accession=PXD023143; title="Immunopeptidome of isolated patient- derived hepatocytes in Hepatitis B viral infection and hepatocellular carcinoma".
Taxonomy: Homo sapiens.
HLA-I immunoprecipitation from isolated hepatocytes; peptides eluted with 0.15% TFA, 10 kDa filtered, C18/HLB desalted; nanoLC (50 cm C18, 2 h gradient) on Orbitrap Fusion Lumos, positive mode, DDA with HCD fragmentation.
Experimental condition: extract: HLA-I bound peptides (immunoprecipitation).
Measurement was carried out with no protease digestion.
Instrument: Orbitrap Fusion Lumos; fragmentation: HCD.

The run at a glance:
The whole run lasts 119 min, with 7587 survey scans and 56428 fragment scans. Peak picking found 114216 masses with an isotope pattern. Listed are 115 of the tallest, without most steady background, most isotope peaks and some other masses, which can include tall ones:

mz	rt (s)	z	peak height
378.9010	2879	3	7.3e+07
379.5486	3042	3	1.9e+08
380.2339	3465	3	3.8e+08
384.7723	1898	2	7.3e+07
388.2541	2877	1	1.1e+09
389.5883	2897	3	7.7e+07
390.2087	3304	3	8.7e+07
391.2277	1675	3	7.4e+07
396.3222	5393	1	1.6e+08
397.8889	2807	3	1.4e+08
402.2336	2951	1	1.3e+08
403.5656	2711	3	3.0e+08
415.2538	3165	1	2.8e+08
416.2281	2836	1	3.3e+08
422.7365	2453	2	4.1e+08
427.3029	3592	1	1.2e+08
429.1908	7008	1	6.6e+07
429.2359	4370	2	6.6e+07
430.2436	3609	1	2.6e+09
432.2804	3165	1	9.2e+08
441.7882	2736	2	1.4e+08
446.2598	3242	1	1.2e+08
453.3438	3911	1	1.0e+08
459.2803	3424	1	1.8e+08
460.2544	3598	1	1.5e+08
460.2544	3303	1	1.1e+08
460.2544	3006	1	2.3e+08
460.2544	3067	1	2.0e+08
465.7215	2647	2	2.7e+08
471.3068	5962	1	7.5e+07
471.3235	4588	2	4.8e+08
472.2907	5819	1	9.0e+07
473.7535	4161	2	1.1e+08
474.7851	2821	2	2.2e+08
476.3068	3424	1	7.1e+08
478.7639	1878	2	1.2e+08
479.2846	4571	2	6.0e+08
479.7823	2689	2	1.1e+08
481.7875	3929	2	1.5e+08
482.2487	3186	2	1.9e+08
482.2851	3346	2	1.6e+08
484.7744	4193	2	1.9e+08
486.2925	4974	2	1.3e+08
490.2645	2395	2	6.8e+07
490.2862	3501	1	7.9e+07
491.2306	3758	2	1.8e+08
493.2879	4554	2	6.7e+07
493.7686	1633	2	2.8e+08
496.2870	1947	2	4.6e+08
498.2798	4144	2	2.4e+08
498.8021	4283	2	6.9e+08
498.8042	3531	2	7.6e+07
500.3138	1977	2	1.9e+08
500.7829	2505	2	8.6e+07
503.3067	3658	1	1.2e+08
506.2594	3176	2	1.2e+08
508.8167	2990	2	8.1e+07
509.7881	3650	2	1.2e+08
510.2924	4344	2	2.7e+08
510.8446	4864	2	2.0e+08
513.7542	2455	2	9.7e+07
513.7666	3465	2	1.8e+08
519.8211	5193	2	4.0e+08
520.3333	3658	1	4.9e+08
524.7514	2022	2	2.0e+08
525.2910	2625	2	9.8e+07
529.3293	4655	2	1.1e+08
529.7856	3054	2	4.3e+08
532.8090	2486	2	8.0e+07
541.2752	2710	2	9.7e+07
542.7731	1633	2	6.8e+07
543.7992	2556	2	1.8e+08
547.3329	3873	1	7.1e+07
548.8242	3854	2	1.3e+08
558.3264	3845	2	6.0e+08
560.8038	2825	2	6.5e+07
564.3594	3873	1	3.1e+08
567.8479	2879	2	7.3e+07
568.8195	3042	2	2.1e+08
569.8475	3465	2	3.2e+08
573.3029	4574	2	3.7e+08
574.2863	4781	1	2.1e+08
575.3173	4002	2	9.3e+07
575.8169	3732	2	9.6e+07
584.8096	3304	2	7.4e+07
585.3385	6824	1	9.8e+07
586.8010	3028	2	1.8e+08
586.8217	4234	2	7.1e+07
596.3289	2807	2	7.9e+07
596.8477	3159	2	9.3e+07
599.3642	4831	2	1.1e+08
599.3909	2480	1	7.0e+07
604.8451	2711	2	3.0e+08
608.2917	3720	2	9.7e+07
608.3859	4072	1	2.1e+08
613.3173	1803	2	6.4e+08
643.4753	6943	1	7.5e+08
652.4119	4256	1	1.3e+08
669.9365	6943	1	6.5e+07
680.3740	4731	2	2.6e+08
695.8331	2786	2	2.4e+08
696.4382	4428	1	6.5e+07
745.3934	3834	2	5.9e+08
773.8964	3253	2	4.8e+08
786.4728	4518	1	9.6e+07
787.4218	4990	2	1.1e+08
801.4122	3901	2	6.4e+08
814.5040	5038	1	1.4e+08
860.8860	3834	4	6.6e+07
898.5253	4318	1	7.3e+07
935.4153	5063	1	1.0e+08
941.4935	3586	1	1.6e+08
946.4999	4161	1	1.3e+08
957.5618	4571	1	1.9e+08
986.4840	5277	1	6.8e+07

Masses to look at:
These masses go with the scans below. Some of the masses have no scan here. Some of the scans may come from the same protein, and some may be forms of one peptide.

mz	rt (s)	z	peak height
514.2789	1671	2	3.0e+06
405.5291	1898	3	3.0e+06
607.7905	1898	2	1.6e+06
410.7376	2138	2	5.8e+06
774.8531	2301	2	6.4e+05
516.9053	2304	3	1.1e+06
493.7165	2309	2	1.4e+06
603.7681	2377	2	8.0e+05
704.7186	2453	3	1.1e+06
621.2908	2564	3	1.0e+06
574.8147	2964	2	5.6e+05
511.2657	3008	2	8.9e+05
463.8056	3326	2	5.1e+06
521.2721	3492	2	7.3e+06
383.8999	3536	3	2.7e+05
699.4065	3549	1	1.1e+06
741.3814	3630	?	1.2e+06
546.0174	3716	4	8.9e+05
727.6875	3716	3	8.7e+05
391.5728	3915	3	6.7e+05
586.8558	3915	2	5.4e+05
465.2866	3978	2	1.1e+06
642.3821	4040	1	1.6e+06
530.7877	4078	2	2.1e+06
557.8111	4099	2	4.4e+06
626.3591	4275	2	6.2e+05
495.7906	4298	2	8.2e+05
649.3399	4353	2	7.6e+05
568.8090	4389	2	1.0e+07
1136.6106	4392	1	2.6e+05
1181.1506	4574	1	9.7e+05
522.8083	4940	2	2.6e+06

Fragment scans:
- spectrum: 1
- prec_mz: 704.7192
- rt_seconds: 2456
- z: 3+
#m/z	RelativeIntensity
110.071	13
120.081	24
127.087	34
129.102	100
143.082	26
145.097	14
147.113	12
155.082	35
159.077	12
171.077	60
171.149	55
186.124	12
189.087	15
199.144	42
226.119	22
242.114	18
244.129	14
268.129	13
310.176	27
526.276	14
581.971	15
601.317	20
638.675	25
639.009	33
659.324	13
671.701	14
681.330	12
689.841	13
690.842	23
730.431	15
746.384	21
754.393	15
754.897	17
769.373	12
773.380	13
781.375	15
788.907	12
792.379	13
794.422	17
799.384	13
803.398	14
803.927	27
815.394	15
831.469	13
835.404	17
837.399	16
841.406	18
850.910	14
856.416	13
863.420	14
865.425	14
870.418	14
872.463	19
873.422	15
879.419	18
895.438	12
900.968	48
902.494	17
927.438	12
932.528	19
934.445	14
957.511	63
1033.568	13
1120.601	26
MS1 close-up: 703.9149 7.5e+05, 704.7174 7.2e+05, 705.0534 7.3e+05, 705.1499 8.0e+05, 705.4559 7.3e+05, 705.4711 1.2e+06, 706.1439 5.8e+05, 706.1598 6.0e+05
Peptide call: VVIGHVDSGKSTTTGHLIYK
Confidence in the match: very strong, 99%
Other contenders: none close
From: Elongation factor 1-alpha 1 (EEF1A1, P68104) (or a close relative)
Peak labels:
- y1-H2O, 129.10
- y18 2+, 957.51
- a2, 171.15
- y17 2+, 900.97
- b2, 199.14
- y18 3+ 13C, 639.01
- y2, 310.18
- y15 2+, 803.93
- y10, 1120.60
- y18 3+, 638.68
- y8, 932.53
- y16 2+, 872.46
- y14 2+ 13C, 754.90
- y14 2+, 754.39
- y6, 730.43
- y19 3+, 671.70
- y9, 1033.57
- y7, 831.47
- imm. H, 110.07
- y1, 147.11
- b16 2+, 788.91

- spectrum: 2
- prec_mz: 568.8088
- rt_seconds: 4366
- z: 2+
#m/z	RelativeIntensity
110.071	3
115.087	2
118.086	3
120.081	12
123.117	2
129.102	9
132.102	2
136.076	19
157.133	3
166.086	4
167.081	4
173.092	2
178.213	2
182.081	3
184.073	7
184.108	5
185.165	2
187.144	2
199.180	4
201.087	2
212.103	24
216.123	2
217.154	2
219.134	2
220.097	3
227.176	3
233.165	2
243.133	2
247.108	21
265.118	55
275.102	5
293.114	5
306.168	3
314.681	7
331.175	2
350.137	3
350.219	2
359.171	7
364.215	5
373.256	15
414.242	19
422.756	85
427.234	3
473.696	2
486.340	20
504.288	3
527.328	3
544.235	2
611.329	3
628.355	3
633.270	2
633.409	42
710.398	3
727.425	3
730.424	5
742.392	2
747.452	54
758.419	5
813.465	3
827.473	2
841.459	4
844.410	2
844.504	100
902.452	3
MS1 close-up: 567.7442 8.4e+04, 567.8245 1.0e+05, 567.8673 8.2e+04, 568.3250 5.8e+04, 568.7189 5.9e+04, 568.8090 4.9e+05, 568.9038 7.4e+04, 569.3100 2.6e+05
Peptide call: EYPNFIRVV
Confidence in the match: very strong, 99%
Other contenders: none close
From: Tyrosine aminotransferase (TAT, P17735)
Peak labels:
- y7, 844.50
- y7 2+, 422.76
- a2, 265.12
- y6, 747.45
- y5, 633.41
- int(PN), 212.10
- y4, 486.34
- y7-NH3 2+, 414.24
- imm. Y, 136.08
- y3, 373.26
- imm. F, 120.08
- int(PNF), 359.17
- b2, 293.11
- b2-H2O, 275.10
- y6-NH3, 730.42
- int(PN-CO), 184.11
- int(PNFIRV), 727.43
- y8 2+, 504.29
- int(PNFIR), 628.36
- b7-H2O, 902.45
- y1, 118.09
- y2, 217.15
- b5-H2O, 633.27
- y7-NH3, 827.47

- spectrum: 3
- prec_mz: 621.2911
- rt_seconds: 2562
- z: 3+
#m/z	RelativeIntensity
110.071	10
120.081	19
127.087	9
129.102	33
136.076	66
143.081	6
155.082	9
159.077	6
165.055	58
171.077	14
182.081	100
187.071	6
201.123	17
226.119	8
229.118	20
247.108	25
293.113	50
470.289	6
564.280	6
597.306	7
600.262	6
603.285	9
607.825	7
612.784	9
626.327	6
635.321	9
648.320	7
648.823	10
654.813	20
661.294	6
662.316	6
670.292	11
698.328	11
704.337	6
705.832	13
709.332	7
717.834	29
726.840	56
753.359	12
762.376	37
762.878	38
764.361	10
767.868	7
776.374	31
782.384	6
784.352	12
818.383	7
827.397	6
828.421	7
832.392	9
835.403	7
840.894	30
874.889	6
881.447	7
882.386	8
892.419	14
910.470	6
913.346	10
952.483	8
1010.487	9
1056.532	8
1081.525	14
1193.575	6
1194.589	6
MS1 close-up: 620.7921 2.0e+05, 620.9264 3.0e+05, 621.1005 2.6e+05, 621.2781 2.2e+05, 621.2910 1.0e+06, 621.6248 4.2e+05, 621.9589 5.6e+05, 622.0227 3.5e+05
Peptide call: LDENQAKGSLHDSGVEY
Confidence in the match: very strong, 99%
Other contenders: none close
From: Sodium-coupled neutral amino acid transporter 4 (SLC38A4, Q969I6)
Peak labels:
- y1, 182.08
- imm. Y, 136.08
- b14 2+, 726.84
- y2-H2O, 293.11
- b15 2+, 776.37
- b16 2+, 840.89
- b14-H2O 2+, 717.83
- b12 2+, 654.81
- b2, 229.12
- a2, 201.12
- b13 2+, 698.33
- imm. H, 110.07
- b10, 1056.53
- y16 2+, 874.89
- b5, 600.26

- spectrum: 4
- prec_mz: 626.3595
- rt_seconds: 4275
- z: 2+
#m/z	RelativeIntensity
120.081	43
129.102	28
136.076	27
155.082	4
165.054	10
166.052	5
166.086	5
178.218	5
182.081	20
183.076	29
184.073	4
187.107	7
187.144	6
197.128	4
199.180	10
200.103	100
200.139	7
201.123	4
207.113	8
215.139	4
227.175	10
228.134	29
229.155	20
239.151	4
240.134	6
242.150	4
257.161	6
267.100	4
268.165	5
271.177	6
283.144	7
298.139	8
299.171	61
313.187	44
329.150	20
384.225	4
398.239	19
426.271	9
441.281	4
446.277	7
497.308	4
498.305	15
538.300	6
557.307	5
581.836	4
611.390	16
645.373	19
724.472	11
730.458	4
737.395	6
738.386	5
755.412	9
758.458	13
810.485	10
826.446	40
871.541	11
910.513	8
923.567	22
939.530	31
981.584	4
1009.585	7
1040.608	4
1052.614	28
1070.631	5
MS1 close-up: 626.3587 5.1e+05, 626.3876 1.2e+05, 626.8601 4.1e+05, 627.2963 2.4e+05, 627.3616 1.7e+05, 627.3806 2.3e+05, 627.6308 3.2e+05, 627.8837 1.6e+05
Peptide call: AQLLAQKGLFY
Confidence in the match: very strong, 99%
Other contenders: none close
From: ATP-binding cassette sub-family C member 6 (ABCC6, O95255)
Peak labels:
- b2, 200.10
- b3, 313.19
- imm. F, 120.08
- y7, 826.45
- y8, 939.53
- b2-NH3, 183.08
- y9, 1052.61
- imm. Y, 136.08
- b9, 923.57
- y1, 182.08
- y2, 329.15
- b8, 810.49
- int(LL), 227.18
- int(LL-CO), 199.18
- b4, 426.27
- y6, 755.41
- int(KGLF), 446.28
- int(QK), 257.16
- b10, 1070.63
- y6-NH3, 738.39
- b5, 497.31
- int(LAQK), 441.28
- int(QL), 242.15

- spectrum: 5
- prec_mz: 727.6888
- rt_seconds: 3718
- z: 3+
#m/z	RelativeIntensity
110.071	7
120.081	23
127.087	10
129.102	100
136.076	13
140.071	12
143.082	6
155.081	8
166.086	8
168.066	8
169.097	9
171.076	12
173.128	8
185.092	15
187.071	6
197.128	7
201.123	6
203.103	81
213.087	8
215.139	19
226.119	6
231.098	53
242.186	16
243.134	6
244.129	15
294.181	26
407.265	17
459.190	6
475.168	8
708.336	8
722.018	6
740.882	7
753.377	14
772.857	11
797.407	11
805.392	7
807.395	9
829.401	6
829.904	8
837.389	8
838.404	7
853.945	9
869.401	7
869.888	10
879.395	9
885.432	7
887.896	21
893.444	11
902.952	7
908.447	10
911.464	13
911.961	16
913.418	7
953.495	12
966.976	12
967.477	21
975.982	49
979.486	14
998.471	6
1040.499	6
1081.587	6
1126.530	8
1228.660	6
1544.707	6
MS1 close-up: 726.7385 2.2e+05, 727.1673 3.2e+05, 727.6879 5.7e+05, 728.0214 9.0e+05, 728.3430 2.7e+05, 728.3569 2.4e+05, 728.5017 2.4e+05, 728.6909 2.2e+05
Peptide call: TEEDLNNHFKSLGSSDLKF
Confidence in the match: very strong, 99%
Other contenders: none close
From: 3-hydroxyisobutyryl-CoA hydrolase, mitochondrial (HIBCH, Q6NVY1)
Peak labels:
- a2, 203.10
- b2, 231.10
- y17 2+, 975.98
- y2, 294.18
- imm. F, 120.08
- y17-NH3 2+, 967.48
- b16 2+, 887.90
- y3, 407.27
- y16 2+ 13C, 911.96
- int(LK), 242.19
- y7, 753.38
- y16 2+, 911.46
- y17-H2O 2+, 966.98
- y9, 953.50
- y14 2+, 797.41
- y15 2+, 853.95
- b16-NH3 2+, 879.40
- b2-H2O, 213.09
- b4, 475.17
- y1, 166.09
- int(SL-CO), 173.13
- imm. H, 110.07
- y16-NH3 2+, 902.95
- int(SL), 201.12
- y11, 1228.66
- precursor-NH3 3+, 722.02
- y18 2+, 1040.50
- y10, 1081.59

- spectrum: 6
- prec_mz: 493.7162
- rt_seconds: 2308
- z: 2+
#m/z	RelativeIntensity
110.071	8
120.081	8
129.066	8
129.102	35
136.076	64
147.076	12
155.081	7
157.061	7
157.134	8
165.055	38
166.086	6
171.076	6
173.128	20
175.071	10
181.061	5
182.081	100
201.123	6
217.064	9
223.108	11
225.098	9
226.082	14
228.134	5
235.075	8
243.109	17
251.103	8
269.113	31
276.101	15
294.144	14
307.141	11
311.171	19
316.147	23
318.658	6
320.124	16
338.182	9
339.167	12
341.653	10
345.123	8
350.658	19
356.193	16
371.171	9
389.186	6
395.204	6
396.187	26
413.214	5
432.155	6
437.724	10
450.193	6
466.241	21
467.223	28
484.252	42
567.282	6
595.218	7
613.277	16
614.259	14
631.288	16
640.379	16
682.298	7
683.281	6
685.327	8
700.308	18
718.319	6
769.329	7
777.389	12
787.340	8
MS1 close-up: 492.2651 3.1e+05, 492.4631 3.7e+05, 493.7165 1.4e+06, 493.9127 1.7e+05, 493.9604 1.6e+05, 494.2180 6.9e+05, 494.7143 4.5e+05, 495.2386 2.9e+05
Peptide call: QNIGAM[+15.9949]SSY
Confidence in the match: very strong, 99%
Other contenders: none close
From: Sodium-coupled neutral amino acid transporter 4 (SLC38A4, Q969I6) (or a close relative)
Peak labels:
- y1, 182.08
- imm. Y, 136.08
- b5, 484.25
- y2, 269.11
- b5-NH3, 467.22
- b4-NH3, 396.19
- b5-H2O, 466.24
- b7-H2O, 700.31
- b2, 243.11
- b3, 356.19
- b6, 631.29
- b6-H2O, 613.28
- int(GAM[+15.9949]), 276.10
- b6-NH3, 614.26
- b2-NH3, 226.08
- int(SS-CO), 147.08
- b3-NH3, 339.17
- int(SS), 175.07
- b2-H2O, 225.10
- b3-H2O, 338.18
- int(M[+15.9949]S-H2O), 217.06
- y2-H2O, 251.10
- int(GA), 129.07
- b8-H2O, 787.34
- int(M[+15.9949]S), 235.08
- int(SS-H2O), 157.06
- b4-H2O, 395.20
- int(IGAM[+15.9949]), 389.19
- b7, 718.32
- int(NI), 228.13
- b4, 413.21

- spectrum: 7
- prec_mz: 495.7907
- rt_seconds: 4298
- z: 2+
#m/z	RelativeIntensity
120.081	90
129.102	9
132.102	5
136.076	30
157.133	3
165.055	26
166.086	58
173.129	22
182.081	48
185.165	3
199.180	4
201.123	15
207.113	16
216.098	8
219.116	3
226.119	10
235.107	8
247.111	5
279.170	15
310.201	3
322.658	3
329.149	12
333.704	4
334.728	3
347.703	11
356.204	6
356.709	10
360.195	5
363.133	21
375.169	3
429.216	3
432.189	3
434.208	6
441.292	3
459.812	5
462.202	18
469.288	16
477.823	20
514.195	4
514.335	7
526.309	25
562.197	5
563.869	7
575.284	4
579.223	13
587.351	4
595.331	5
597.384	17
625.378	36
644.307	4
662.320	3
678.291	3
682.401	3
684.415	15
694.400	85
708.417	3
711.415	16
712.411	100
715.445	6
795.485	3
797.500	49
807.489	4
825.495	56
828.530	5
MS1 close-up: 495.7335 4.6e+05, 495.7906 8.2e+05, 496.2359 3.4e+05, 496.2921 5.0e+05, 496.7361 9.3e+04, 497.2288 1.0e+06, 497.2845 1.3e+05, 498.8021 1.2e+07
Peptide call: RQALGVSLF
Confidence in the match: very strong, 99%
Other contenders: none close
From: Inositol-tetrakisphosphate 1-kinase (ITPK1, Q13572)
Peak labels:
- b7, 712.41
- imm. F, 120.08
- b7-H2O, 694.40
- y1, 166.09
- b8, 825.50
- a8, 797.50
- b6, 625.38
- b5, 526.31
- int(SL-CO), 173.13
- a6, 597.38
- b4, 469.29
- int(SL), 201.12
- a7, 684.42
- y2, 279.17
- b7-H2O 2+, 347.70
- b7 2+, 356.71
- b3, 356.20
- b8-H2O, 807.49
- a4, 441.29

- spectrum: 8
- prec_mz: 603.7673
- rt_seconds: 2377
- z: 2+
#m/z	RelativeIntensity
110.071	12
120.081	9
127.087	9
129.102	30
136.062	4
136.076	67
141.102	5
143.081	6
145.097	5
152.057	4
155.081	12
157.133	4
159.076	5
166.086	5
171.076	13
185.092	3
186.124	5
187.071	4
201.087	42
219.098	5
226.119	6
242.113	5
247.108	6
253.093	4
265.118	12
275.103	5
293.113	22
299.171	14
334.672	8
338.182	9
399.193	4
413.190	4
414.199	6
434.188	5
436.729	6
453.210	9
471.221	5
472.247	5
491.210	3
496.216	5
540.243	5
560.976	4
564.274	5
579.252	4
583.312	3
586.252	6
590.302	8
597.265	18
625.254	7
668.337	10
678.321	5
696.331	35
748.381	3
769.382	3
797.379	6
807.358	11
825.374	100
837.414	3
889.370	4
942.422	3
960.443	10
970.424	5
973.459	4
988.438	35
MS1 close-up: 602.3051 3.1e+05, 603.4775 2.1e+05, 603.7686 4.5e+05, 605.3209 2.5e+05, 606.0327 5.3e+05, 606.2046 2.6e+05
Peptide call: SLHDSGVEYEA
Confidence in the match: very strong, 99%
Other contenders: none close
From: Sodium-coupled neutral amino acid transporter 4 (SLC38A4, Q969I6)
Peak labels:
- b8, 825.37
- imm. Y, 136.08
- y2-H2O, 201.09
- b9, 988.44
- b7, 696.33
- int(EY), 293.11
- b6, 597.27
- imm. H, 110.07
- int(EY-CO), 265.12
- b8-H2O, 807.36
- a7, 668.34
- a9, 960.44
- b4, 453.21
- b3, 338.18
- a8, 797.38
- b5, 540.24
- y2, 219.10
- int(EY-H2O), 275.10
- b7-H2O, 678.32
- b9-H2O, 970.42
- int(HD), 253.09
- b8 2+, 413.19
- b6-H2O, 579.25

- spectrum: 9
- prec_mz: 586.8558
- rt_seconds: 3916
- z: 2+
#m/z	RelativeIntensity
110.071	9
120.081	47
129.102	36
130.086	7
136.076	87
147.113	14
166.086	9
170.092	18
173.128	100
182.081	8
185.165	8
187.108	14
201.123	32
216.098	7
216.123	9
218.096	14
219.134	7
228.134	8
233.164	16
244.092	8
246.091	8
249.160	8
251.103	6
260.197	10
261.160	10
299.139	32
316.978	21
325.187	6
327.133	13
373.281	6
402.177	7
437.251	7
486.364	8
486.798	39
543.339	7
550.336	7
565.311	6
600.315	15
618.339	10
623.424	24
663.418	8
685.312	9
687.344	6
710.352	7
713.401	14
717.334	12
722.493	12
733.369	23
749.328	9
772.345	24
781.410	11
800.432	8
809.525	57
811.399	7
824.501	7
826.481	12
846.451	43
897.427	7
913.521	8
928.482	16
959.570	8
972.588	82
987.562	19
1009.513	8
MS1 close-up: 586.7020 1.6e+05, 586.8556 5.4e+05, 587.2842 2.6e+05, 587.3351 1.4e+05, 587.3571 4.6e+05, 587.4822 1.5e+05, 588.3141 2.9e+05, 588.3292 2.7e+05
Peptide call: SLYSVHLLLK
Confidence in the match: very strong, 99%
Other contenders: none close
From: Sodium-coupled neutral amino acid transporter 4 (SLC38A4, Q969I6) (or a close relative)
Peak labels:
- a2, 173.13
- imm. Y, 136.08
- y8, 972.59
- y7, 809.53
- y8 2+, 486.80
- y1-H2O, 129.10
- b2, 201.12
- y5, 623.42
- int(SV), 187.11
- y1, 147.11
- y6, 722.49
- y2, 260.20
- imm. H, 110.07
- b8, 913.52
- y4, 486.36
- b7, 800.43
- y9 2+, 543.34
- y1-NH3, 130.09
- int(SVHL), 437.25
- b6, 687.34
- y3, 373.28
- int(YS), 251.10

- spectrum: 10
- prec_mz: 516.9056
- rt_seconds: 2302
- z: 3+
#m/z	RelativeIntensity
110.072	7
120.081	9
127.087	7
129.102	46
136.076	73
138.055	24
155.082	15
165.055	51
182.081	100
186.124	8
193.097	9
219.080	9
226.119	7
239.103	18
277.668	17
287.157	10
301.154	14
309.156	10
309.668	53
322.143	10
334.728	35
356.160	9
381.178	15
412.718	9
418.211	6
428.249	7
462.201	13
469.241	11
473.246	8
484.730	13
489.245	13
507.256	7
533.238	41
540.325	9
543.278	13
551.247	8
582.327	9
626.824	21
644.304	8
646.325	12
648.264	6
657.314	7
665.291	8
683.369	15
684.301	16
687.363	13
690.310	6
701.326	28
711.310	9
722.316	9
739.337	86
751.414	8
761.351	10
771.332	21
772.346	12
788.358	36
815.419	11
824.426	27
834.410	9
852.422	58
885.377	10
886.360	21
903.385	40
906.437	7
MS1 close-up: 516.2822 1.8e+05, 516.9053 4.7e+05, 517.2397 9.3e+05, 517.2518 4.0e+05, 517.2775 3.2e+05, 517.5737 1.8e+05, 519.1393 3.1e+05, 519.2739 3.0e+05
Peptide call: AM[+15.9949]KDALDSGKYNGY
Confidence in the match: very strong, 99%
Other contenders: none close
From: Tyrosine aminotransferase (TAT, P17735)
Peak labels:
- y1, 182.08
- y13 2+, 739.34
- imm. Y, 136.08
- b5, 533.24
- y8, 903.39
- y7, 788.36
- y6, 701.33
- y8-NH3, 886.36
- y7-NH3, 771.33
- y2, 239.10
- y6-NH3, 684.30
- b7 2+, 381.18
- b2-CH4SO, 155.08
- b4, 462.20
- b6, 646.33
- b5-CH4SO, 469.24
- b7, 761.35
- y8-H2O, 885.38
- b2, 219.08
- b6-CH4SO, 582.33
- int(GK), 186.12
- y5, 644.30
- int(KDAL), 428.25

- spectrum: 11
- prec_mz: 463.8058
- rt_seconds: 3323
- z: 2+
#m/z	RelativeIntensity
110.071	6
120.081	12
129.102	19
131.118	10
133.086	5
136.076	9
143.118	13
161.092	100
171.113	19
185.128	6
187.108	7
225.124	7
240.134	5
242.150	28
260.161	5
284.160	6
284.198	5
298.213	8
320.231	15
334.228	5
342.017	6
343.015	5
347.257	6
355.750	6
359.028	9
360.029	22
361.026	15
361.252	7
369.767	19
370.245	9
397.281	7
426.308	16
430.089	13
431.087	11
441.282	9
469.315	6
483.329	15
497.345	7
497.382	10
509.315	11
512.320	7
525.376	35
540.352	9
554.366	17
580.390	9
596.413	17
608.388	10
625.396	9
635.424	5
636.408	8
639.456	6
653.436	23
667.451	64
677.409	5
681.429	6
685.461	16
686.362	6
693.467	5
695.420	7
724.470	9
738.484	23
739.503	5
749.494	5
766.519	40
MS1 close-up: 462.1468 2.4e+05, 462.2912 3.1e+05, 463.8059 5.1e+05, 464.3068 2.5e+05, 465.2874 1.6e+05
Peptide call: LQKILAVAA
Confidence in the match: very strong, 99%
Other contenders: none close
From: Tyrosine aminotransferase (TAT, P17735)
Peak labels:
- y2, 161.09
- b6, 667.45
- b7, 766.52
- b2, 242.15
- b5, 596.41
- int(KILA), 426.31
- y7, 685.46
- b4, 483.33
- b3, 370.25
- int(ILA), 298.21
- b2-NH3, 225.12
- int(ILAV), 397.28
- a6, 639.46
- int(LAV), 284.20
- b6 2+, 334.23
- y3, 260.16
- b7-NH3, 749.49

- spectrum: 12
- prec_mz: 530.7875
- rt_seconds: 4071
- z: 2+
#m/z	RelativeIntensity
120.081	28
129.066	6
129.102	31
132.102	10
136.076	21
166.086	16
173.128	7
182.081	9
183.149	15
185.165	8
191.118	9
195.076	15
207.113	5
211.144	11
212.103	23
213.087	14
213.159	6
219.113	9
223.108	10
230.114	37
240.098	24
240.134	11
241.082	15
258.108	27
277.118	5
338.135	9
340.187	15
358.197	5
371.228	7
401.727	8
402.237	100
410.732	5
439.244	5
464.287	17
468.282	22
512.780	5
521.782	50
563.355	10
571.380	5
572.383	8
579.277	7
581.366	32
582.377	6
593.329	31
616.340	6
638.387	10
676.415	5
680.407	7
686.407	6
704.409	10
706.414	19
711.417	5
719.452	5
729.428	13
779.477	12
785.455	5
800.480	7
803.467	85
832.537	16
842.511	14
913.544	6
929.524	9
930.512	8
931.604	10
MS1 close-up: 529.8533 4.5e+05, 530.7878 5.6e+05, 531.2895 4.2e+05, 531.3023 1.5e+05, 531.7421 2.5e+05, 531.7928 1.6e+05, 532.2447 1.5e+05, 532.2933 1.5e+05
Peptide call: QEPLEKLGF
Confidence in the match: very strong, 99%
Other contenders: none close
From: Cytochrome c oxidase assembly protein COX19 (COX19, Q49B96)
Peak labels:
- y7 2+, 402.24
- y7, 803.47
- precursor-H2O 2+, 521.78
- a2, 230.11
- int(PLEKL), 581.37
- y5, 593.33
- imm. F, 120.08
- b2, 258.11
- b2-H2O, 240.10
- int(PLEK), 468.28
- y6, 706.41
- y4, 464.29
- y1, 166.09
- int(PL-CO), 183.15
- int(EPL), 340.19
- b2-NH3, 241.08
- int(PL), 211.14
- int(PLEKLG), 638.39
- y2, 223.11
- b3-NH3, 338.14
- b5-H2O, 579.28
- int(LEK), 371.23
- b7-H2O 2+, 410.73
- y7-H2O, 785.46
- b8-H2O 2+, 439.24

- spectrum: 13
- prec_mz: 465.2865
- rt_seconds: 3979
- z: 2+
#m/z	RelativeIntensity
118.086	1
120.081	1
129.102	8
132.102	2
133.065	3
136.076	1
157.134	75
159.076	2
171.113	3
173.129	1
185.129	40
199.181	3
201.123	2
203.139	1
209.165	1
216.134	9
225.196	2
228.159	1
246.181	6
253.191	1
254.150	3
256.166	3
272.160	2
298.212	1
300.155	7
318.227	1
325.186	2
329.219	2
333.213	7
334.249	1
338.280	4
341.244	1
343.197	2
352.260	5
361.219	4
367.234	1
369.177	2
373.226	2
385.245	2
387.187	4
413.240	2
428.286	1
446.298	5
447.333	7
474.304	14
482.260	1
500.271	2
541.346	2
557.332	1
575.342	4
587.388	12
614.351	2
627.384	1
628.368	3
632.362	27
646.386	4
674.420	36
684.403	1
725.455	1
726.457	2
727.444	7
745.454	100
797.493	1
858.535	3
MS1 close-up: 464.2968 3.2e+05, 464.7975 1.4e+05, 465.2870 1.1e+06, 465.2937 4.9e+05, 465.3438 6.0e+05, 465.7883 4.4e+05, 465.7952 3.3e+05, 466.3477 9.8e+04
Peptide call: ALLGELSKV
Confidence in the match: very strong, 99%
Other contenders: none close
From: ATP-binding cassette sub-family C member 6 (ABCC6, O95255)
Peak labels:
- a2, 157.13
- b2, 185.13
- y6, 632.36
- int(SK), 216.13
- int(LGE), 300.16
- y3, 333.21
- y2, 246.18
- y4, 446.30
- int(GELS), 387.19
- y5, 575.34
- y8, 858.54
- int(LG), 171.11
- int(LLGE), 413.24
- y7 2+, 373.23
- y6-H2O, 614.35
- int(LS), 201.12
- int(LSK), 329.22
- int(LS-CO), 173.13
- b3, 298.21
- y5-H2O, 557.33
- y1, 118.09
- y4-H2O, 428.29
Probable co-eluting peptide: ALASLIRSV (2+, m/z 465.29): b3 256.17, b4 343.20, y3 361.22, y4 474.30, y5 587.39, y6 674.42, y7 745.45

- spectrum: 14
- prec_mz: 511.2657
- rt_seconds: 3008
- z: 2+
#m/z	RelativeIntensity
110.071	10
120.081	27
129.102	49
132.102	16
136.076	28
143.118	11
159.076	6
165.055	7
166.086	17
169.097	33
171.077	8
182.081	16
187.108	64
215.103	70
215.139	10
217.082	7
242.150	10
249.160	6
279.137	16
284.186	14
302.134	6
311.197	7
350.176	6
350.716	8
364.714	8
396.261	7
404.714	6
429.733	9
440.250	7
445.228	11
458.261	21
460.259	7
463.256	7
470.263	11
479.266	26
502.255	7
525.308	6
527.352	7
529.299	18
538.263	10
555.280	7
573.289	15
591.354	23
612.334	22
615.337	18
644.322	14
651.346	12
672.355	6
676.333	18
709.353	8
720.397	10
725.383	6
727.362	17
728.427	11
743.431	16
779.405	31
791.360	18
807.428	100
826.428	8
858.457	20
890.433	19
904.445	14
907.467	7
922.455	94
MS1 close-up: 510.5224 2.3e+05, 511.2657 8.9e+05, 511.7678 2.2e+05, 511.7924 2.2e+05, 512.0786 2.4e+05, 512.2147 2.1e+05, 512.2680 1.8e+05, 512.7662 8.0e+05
Peptide call: VDSEKLAM[+15.9949]L
Confidence in the match: very strong, 99%
Other contenders: none close
From: 3-hydroxyisobutyryl-CoA hydrolase, mitochondrial (HIBCH, Q6NVY1)
Peak labels:
- y7, 807.43
- y8, 922.46
- b2, 215.10
- a2, 187.11
- precursor-CH4SO 2+, 479.27
- y5, 591.35
- int(SEKL), 458.26
- y8-CH4SO, 858.46
- b8, 890.43
- y1, 132.10
- y2, 279.14
- y7-CH4SO, 743.43
- y8-H2O, 904.45
- y2-CH4SO, 215.14
- y6, 720.40
- b8-CH4SO, 826.43
- y4, 463.26
- y5-CH4SO, 527.35
- precursor-H2O 2+, 502.26
- int(KLAM[+15.9949]), 460.26
- int(SE), 217.08
- b7-H2O, 725.38
- y3, 350.18
- b3, 302.13
- b6, 672.36

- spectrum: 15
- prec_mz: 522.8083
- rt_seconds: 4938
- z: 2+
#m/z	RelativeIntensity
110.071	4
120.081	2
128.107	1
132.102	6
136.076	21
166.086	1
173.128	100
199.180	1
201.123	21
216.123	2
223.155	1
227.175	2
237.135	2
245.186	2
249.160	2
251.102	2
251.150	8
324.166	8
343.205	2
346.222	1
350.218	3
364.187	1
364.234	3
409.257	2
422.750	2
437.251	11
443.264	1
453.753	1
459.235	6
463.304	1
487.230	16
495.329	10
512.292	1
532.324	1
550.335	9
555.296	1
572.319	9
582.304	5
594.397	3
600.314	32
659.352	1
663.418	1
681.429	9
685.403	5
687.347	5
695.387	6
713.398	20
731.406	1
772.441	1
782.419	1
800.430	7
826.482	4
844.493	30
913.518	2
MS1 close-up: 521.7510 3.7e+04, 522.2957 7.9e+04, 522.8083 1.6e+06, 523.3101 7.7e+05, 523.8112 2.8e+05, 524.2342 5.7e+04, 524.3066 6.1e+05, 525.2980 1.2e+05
Compared with scan 9, the neutral mass is about 128.10 Da lighter. The peaks in common include scan 9's b2, b6, b7 and b8. Shifted by that mass: that scan's y2 to 132.10 (y1 here), y3 to 245.19 (y2 here), y5 to 495.33 (y4 here), y6 to 594.40 (y5 here), y7 to 681.43 (y6 here).
Peptide call: SLYSVHLLL
Confidence in the match: very strong, 99%
Other contenders: none close
From: Sodium-coupled neutral amino acid transporter 4 (SLC38A4, Q969I6) (or a close relative)
Peak labels:
- a2, 173.13
- y7, 844.49
- imm. Y, 136.08
- b2, 201.12
- int(YSVH), 487.23
- int(SVHL), 437.25
- y4, 495.33
- y6, 681.43
- int(HL), 251.15
- int(SVH), 324.17
- b7, 800.43
- y1, 132.10
- b6, 687.35
- imm. H, 110.07
- y7-H2O, 826.48
- int(VHL), 350.22
- y5, 594.40
- int(HLL), 364.23
- y2, 245.19
- b8, 913.52
- int(VH), 237.14
- y7 2+, 422.75
- y2-H2O, 227.18
- int(YS), 251.10
- int(HL-CO), 223.16
- b7-H2O, 782.42
- b3, 364.19
- int(VHLL), 463.30
- y6-H2O, 663.42
- a6, 659.35

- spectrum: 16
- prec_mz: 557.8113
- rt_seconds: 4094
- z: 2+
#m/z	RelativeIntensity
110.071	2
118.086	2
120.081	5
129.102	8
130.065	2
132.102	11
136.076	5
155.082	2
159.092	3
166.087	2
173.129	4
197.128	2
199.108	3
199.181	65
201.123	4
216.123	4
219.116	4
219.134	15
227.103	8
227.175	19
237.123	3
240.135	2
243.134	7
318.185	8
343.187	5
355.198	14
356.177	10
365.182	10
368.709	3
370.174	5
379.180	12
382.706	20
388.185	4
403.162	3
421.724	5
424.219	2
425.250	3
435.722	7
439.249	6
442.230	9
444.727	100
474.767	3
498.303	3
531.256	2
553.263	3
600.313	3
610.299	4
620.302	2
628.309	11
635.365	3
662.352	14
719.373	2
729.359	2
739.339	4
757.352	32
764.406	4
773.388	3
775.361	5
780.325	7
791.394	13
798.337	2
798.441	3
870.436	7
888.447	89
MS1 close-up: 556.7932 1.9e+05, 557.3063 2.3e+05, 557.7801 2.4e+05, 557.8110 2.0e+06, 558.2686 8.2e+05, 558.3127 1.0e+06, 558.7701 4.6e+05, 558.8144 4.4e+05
Peptide call: LLPEKSWEI
Confidence in the match: very strong, 99%
Other contenders: none close
From: Tyrosine aminotransferase (TAT, P17735)
Peak labels:
- y7 2+, 444.73
- y7, 888.45
- a2, 199.18
- int(PEKSWE), 757.35
- b2, 227.18
- y5, 662.35
- int(PEK), 355.20
- y6, 791.39
- int(PEKSW), 628.31
- y1, 132.10
- int(PEKS), 442.23
- int(PE), 227.10
- y2-H2O, 243.13
- y7-H2O 2+, 435.72
- y7-H2O, 870.44
- int(PE-CO), 199.11
- int(SWE), 403.16
- imm. W, 159.09
- y6-H2O, 773.39
- int(EKSW), 531.26

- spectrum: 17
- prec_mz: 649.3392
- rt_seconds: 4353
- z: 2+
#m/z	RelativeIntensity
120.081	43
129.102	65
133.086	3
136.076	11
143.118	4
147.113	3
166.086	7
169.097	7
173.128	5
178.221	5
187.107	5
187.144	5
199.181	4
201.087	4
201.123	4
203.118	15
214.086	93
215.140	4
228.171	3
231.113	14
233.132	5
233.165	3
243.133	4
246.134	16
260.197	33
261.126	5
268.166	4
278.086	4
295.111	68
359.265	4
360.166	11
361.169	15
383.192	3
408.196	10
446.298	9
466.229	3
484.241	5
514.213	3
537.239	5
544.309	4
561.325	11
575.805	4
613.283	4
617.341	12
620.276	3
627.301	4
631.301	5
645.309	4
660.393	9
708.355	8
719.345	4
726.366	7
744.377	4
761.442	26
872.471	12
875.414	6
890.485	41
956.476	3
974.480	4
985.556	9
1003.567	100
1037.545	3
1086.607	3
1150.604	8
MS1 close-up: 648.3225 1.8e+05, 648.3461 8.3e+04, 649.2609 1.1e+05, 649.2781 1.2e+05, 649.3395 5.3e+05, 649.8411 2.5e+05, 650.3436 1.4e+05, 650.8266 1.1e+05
Peptide call: FM[+15.9949]LETVDSVKL
Confidence in the match: very strong, 99%
Other contenders: none close
From: Pyridoxal phosphate homeostasis protein (PLPBP, O94903)
Peak labels:
- y9, 1003.57
- b2, 295.11
- imm. F, 120.08
- y8, 890.49
- y2, 260.20
- y7, 761.44
- b2-CH4SO, 231.11
- precursor-CH4SO 2+, 617.34
- y8-H2O, 872.47
- y5, 561.33
- b3, 408.20
- y4, 446.30
- y6, 660.39
- y9-H2O, 985.56
- y10, 1150.60
- int(SV-H2O), 169.10
- b8-CH4SO, 875.41
- int(M[+15.9949]L-CO), 233.13
- int(M[+15.9949]L), 261.13
- b4, 537.24
- int(TV-CO), 173.13
- int(SV), 187.11
- int(TV), 201.12
- y10 2+, 575.81
- b9-CH4SO, 974.48
- b6-H2O, 719.35
- int(LE), 243.13
- y3, 359.27
- int(LE-CO), 215.14
- y10-CH4SO, 1086.61
- b5-H2O, 620.28
- int(VK), 228.17

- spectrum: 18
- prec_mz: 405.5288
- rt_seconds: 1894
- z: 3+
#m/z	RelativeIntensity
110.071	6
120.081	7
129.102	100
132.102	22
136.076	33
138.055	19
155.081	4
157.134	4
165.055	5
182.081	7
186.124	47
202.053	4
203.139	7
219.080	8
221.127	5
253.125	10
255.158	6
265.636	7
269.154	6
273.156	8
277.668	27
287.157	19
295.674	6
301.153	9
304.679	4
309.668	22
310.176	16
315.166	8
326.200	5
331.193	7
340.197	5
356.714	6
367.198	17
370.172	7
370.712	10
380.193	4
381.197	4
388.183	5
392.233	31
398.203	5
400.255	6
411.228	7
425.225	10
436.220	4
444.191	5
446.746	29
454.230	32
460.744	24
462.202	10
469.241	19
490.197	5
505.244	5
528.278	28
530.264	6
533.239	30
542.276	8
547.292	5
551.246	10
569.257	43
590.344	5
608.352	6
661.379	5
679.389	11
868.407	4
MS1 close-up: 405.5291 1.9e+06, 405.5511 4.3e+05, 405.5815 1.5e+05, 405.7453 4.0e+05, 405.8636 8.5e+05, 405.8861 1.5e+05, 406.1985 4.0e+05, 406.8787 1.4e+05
Against scan 10, this peptide measures about 334.13 Da lighter. Recurring here: scan 10's b2, b4, b5 and y1. Moved by the same mass: that scan's y5 to 310.18 (y2 here), y6 to 367.20 (y3 here), y7 to 454.23 (y4 here), y8 to 569.26 (y5 here).
Peptide call: AM[+15.9949]KDALDSGKY
Confidence in the match: very strong, 99%
Other contenders: none close
From: Tyrosine aminotransferase (TAT, P17735)
Peak labels:
- y5, 569.26
- imm. Y, 136.08
- y4, 454.23
- b5, 533.24
- b5-CH4SO, 469.24
- y3, 367.20
- y2, 310.18
- b4, 462.20
- y5-H2O, 551.25
- int(SGK), 273.16
- b2, 219.08
- int(KDA), 315.17
- y1, 182.08
- int(DSGK), 388.18
- b4-H2O, 444.19
- a5, 505.24
- b4-CH4SO, 398.20
- b2-CH4SO, 155.08
- y8, 868.41
- y4-H2O, 436.22

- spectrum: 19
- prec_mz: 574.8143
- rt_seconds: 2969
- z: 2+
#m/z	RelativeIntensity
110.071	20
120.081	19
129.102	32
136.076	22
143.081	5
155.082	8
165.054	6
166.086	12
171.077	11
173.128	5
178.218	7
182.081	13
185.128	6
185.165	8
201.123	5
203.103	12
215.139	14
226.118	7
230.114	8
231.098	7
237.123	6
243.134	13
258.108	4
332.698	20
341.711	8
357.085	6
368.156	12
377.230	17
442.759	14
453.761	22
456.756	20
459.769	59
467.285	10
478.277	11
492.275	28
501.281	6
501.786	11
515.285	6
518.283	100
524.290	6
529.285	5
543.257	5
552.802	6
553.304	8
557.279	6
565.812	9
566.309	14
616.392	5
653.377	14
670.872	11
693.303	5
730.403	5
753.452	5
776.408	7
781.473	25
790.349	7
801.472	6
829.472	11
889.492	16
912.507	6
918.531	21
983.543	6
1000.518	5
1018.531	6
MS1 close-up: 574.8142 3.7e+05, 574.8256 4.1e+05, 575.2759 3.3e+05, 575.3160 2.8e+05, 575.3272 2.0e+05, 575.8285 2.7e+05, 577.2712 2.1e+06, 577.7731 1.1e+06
Peptide call: TEHKRFLAF
Confidence in the match: very strong, 99%
Other contenders: none close
From: RWD domain-containing protein 3 (RWDD3, Q9Y3V2)
Peak labels:
- y7 2+, 459.77
- b8 2+, 492.28
- y6, 781.47
- y7, 918.53
- b7 2+, 456.76
- imm. H, 110.07
- imm. F, 120.08
- y5, 653.38
- b3, 368.16
- y1, 166.09
- a2, 203.10
- precursor-H2O 2+, 565.81
- b2, 231.10
- y2, 237.12
- y8 2+, 524.29
- b7, 912.51
- y8-H2O 2+, 515.29
- b8, 983.54

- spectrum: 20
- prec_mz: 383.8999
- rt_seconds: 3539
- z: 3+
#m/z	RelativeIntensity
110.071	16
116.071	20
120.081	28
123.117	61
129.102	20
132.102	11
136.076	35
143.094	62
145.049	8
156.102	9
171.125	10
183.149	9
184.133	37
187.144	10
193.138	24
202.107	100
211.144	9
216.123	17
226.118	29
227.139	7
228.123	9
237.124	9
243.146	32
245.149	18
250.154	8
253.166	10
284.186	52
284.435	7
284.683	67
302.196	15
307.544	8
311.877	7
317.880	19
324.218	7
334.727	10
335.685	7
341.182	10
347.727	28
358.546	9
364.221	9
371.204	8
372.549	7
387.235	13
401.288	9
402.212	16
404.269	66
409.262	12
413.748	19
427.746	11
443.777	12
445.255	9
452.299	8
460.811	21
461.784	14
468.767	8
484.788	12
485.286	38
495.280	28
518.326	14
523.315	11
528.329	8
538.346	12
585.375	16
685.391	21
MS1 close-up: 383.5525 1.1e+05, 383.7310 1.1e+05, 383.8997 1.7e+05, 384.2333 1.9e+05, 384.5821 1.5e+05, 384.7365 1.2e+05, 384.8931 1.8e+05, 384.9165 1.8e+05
Peptide call: NDLLRHLRL
Confidence in the match: strong, 90%
Other contenders: none close
From: Lysine-specific demethylase 5B (KDM5B, Q9UGL1)
Peak labels:
- y6 2+, 404.27
- y5 2+, 347.73
- y7 2+, 460.81
- imm. H, 110.07
- y8 2+, 518.33
- y4, 538.35
- y1, 132.10
- y3, 401.29
- y7 3+, 307.54
- y7-NH3 2+, 452.30

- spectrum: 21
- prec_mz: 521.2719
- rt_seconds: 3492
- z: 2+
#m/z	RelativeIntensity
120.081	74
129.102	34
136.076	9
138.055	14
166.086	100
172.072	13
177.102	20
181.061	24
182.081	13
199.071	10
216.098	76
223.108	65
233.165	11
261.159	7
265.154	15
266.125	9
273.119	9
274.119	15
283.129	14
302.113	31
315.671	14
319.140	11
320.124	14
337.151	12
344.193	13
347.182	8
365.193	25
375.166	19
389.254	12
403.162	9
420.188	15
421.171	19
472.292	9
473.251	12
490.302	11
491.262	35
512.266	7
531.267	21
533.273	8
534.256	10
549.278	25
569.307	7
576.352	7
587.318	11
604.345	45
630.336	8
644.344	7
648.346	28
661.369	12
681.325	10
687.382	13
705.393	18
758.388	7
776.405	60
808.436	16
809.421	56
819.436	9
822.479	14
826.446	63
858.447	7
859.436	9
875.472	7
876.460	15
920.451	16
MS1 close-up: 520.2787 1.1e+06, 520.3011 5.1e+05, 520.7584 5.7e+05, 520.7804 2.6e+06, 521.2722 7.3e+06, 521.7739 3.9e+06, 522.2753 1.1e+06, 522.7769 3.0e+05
Peptide call: SQKFLTNGF
Confidence in the match: very strong, 99%
Other contenders: none close
From: Sodium-coupled neutral amino acid transporter 4 (SLC38A4, Q969I6)
Peak labels:
- y1, 166.09
- b2, 216.10
- imm. F, 120.08
- y2, 223.11
- y7, 826.45
- y7-NH3, 809.42
- b5, 604.35
- b4, 491.26
- y4-NH3, 421.17
- b6, 705.39
- y7-H2O, 808.44
- b8, 876.46
- y4-H2O, 420.19
- y3-NH3, 320.12
- int(NG), 172.07
- b6-H2O, 687.38
- b3, 344.19
- int(KFL), 389.25
- b4-H2O, 473.25
- y3, 337.15
- b5-NH3, 587.32
- int(FL-CO), 233.17
- int(KFLT), 490.30
- y3-H2O, 319.14
- b2-NH3, 199.07
- y6-NH3, 681.33
- y5-NH3, 534.26
- b7, 819.44
- b8-NH3, 859.44
- int(TNG), 273.12
- y5-H2O, 533.27
- precursor-H2O 2+, 512.27
- a5, 576.35
- int(FL), 261.16
- b8-H2O, 858.45

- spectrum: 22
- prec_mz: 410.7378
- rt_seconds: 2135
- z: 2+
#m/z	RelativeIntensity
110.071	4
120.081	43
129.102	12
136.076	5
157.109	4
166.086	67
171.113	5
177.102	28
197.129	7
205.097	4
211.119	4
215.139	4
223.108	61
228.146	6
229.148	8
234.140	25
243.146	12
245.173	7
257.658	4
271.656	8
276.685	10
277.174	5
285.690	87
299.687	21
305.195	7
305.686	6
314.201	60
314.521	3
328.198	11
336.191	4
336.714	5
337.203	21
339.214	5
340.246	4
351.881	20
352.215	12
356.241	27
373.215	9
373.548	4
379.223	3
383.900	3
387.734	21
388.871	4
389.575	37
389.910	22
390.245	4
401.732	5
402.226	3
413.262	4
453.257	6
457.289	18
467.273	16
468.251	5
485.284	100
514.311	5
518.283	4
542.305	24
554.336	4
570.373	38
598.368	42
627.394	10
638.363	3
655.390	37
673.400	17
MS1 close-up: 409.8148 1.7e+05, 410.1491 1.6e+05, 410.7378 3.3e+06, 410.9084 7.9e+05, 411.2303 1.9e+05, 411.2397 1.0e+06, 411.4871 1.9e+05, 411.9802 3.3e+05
Peptide call: RAKEIGF
Confidence in the match: moderate, 70%
Other contenders: none close
Peak labels:
- b4, 485.28
- y1, 166.09
- y2, 223.11
- imm. F, 120.08
- b5, 598.37
- a5, 570.37
- b6, 655.39
- b3, 356.24
- b4-H2O 2+, 234.14
- b5 2+, 299.69
- a4, 457.29
- b4-H2O, 467.27
- b4 2+, 243.15
- b6 2+, 328.20
- a6, 627.39
- b2, 228.15
- int(IG), 171.11
- b3-NH3, 339.21
- precursor-H2O 2+, 401.73
- b2-NH3, 211.12
- y2-H2O, 205.10
- y3, 336.19
- b6-NH3, 638.36
- precursor-NH3 2+, 402.23

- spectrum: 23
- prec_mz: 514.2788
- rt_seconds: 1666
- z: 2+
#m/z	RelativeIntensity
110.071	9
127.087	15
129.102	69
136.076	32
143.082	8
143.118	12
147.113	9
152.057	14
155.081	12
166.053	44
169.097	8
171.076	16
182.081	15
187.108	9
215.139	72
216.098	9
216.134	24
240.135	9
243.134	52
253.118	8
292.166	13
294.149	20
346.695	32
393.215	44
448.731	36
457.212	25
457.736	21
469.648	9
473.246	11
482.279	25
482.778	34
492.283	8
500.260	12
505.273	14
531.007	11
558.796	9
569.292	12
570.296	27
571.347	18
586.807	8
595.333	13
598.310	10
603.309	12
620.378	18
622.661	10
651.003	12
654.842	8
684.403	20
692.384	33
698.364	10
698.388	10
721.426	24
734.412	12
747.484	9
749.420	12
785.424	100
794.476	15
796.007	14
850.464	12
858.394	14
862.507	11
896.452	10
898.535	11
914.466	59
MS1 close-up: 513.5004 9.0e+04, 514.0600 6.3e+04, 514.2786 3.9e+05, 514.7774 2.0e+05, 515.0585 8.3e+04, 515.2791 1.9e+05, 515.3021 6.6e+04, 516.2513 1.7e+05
Peptide call: IESKIYKM[+15.9949]
Confidence in the match: very strong, 99%
Other contenders: none close
From: Casein kinase I isoform delta (CSNK1D, P48730)
Peak labels:
- y6, 785.42
- a2, 215.14
- y7, 914.47
- b2, 243.13
- y1, 166.05
- y6 2+, 393.22
- y7-H2O 2+, 448.73
- imm. Y, 136.08
- y4, 570.30
- precursor-CH4SO 2+, 482.28
- y3, 457.21
- y6-CH4SO, 721.43
- int(SK), 216.13
- y7 2+, 457.74
- y2, 294.15
- b5, 571.35
- precursor-H2O 2+, 505.27
- int(YK), 292.17
- y7-CH4SO, 850.46
- b6, 734.41
- b7, 862.51
- y7-H2O, 896.45
- y5, 698.39
- int(SKIY), 492.28

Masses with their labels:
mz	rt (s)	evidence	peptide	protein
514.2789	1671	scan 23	IESKIYKM[+15.9949]	CSNK1D
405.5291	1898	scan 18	AM[+15.9949]KDALDSGKY	TAT
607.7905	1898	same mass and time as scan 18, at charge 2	AM[+15.9949]KDALDSGKY	TAT
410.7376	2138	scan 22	RAKEIGF (uncertain)	-
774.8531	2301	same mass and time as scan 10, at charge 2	AM[+15.9949]KDALDSGKYNGY	TAT
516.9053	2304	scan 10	AM[+15.9949]KDALDSGKYNGY	TAT
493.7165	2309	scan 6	QNIGAM[+15.9949]SSY	SLC38A4 (or a close relative)
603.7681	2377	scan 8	SLHDSGVEYEA	SLC38A4
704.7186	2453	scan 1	VVIGHVDSGKSTTTGHLIYK	EEF1A1 (or a close relative)
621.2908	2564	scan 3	LDENQAKGSLHDSGVEY	SLC38A4
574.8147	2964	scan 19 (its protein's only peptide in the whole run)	TEHKRFLAF	RWDD3 (rests on one peptide)
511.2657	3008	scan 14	VDSEKLAM[+15.9949]L	HIBCH
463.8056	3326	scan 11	LQKILAVAA	TAT
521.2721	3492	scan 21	SQKFLTNGF	SLC38A4
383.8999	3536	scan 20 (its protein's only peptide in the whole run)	NDLLRHLRL	KDM5B (rests on one peptide)
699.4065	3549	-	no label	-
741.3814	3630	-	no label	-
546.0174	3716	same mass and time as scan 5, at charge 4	TEEDLNNHFKSLGSSDLKF	HIBCH
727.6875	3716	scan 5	TEEDLNNHFKSLGSSDLKF	HIBCH
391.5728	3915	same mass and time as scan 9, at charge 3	SLYSVHLLLK	SLC38A4 (or a close relative)
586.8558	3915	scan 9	SLYSVHLLLK	SLC38A4 (or a close relative)
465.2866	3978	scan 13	ALLGELSKV	ABCC6
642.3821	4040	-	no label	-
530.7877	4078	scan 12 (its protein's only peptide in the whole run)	QEPLEKLGF	COX19 (rests on one peptide)
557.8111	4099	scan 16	LLPEKSWEI	TAT
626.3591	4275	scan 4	AQLLAQKGLFY	ABCC6
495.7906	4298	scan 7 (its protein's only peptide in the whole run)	RQALGVSLF	ITPK1 (rests on one peptide)
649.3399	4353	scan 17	FM[+15.9949]LETVDSVKL	PLPBP
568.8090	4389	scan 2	EYPNFIRVV	TAT
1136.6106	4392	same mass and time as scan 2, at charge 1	EYPNFIRVV	TAT
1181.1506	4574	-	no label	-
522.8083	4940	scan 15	SLYSVHLLL	SLC38A4 (or a close relative)

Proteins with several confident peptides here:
- Scans 2, 10, 11, 16 and 18: 5 peptides of Tyrosine aminotransferase (TAT, P17735). These scans cover residues 96-109, 188-196, 230-238 and 411-419 of its 454 residues.
- Scans 3, 6, 8, 9, 15 and 21: 6 peptides of Sodium-coupled neutral amino acid transporter 4 (SLC38A4, Q969I6). These scans cover residues 49-57, 119-128, 161-169 and 297-315 of its 547 residues. 3 of the peptides could also come from a close relative.
- Scans 4 and 13: 2 peptides of ATP-binding cassette sub-family C member 6 (ABCC6, O95255). These scans cover residues 675-683 and 1484-1494 of its 1503 residues.
- Scans 5 and 14: 2 peptides of 3-hydroxyisobutyryl-CoA hydrolase, mitochondrial (HIBCH, Q6NVY1). These scans cover residues 217-225 and 368-386 of its 386 residues.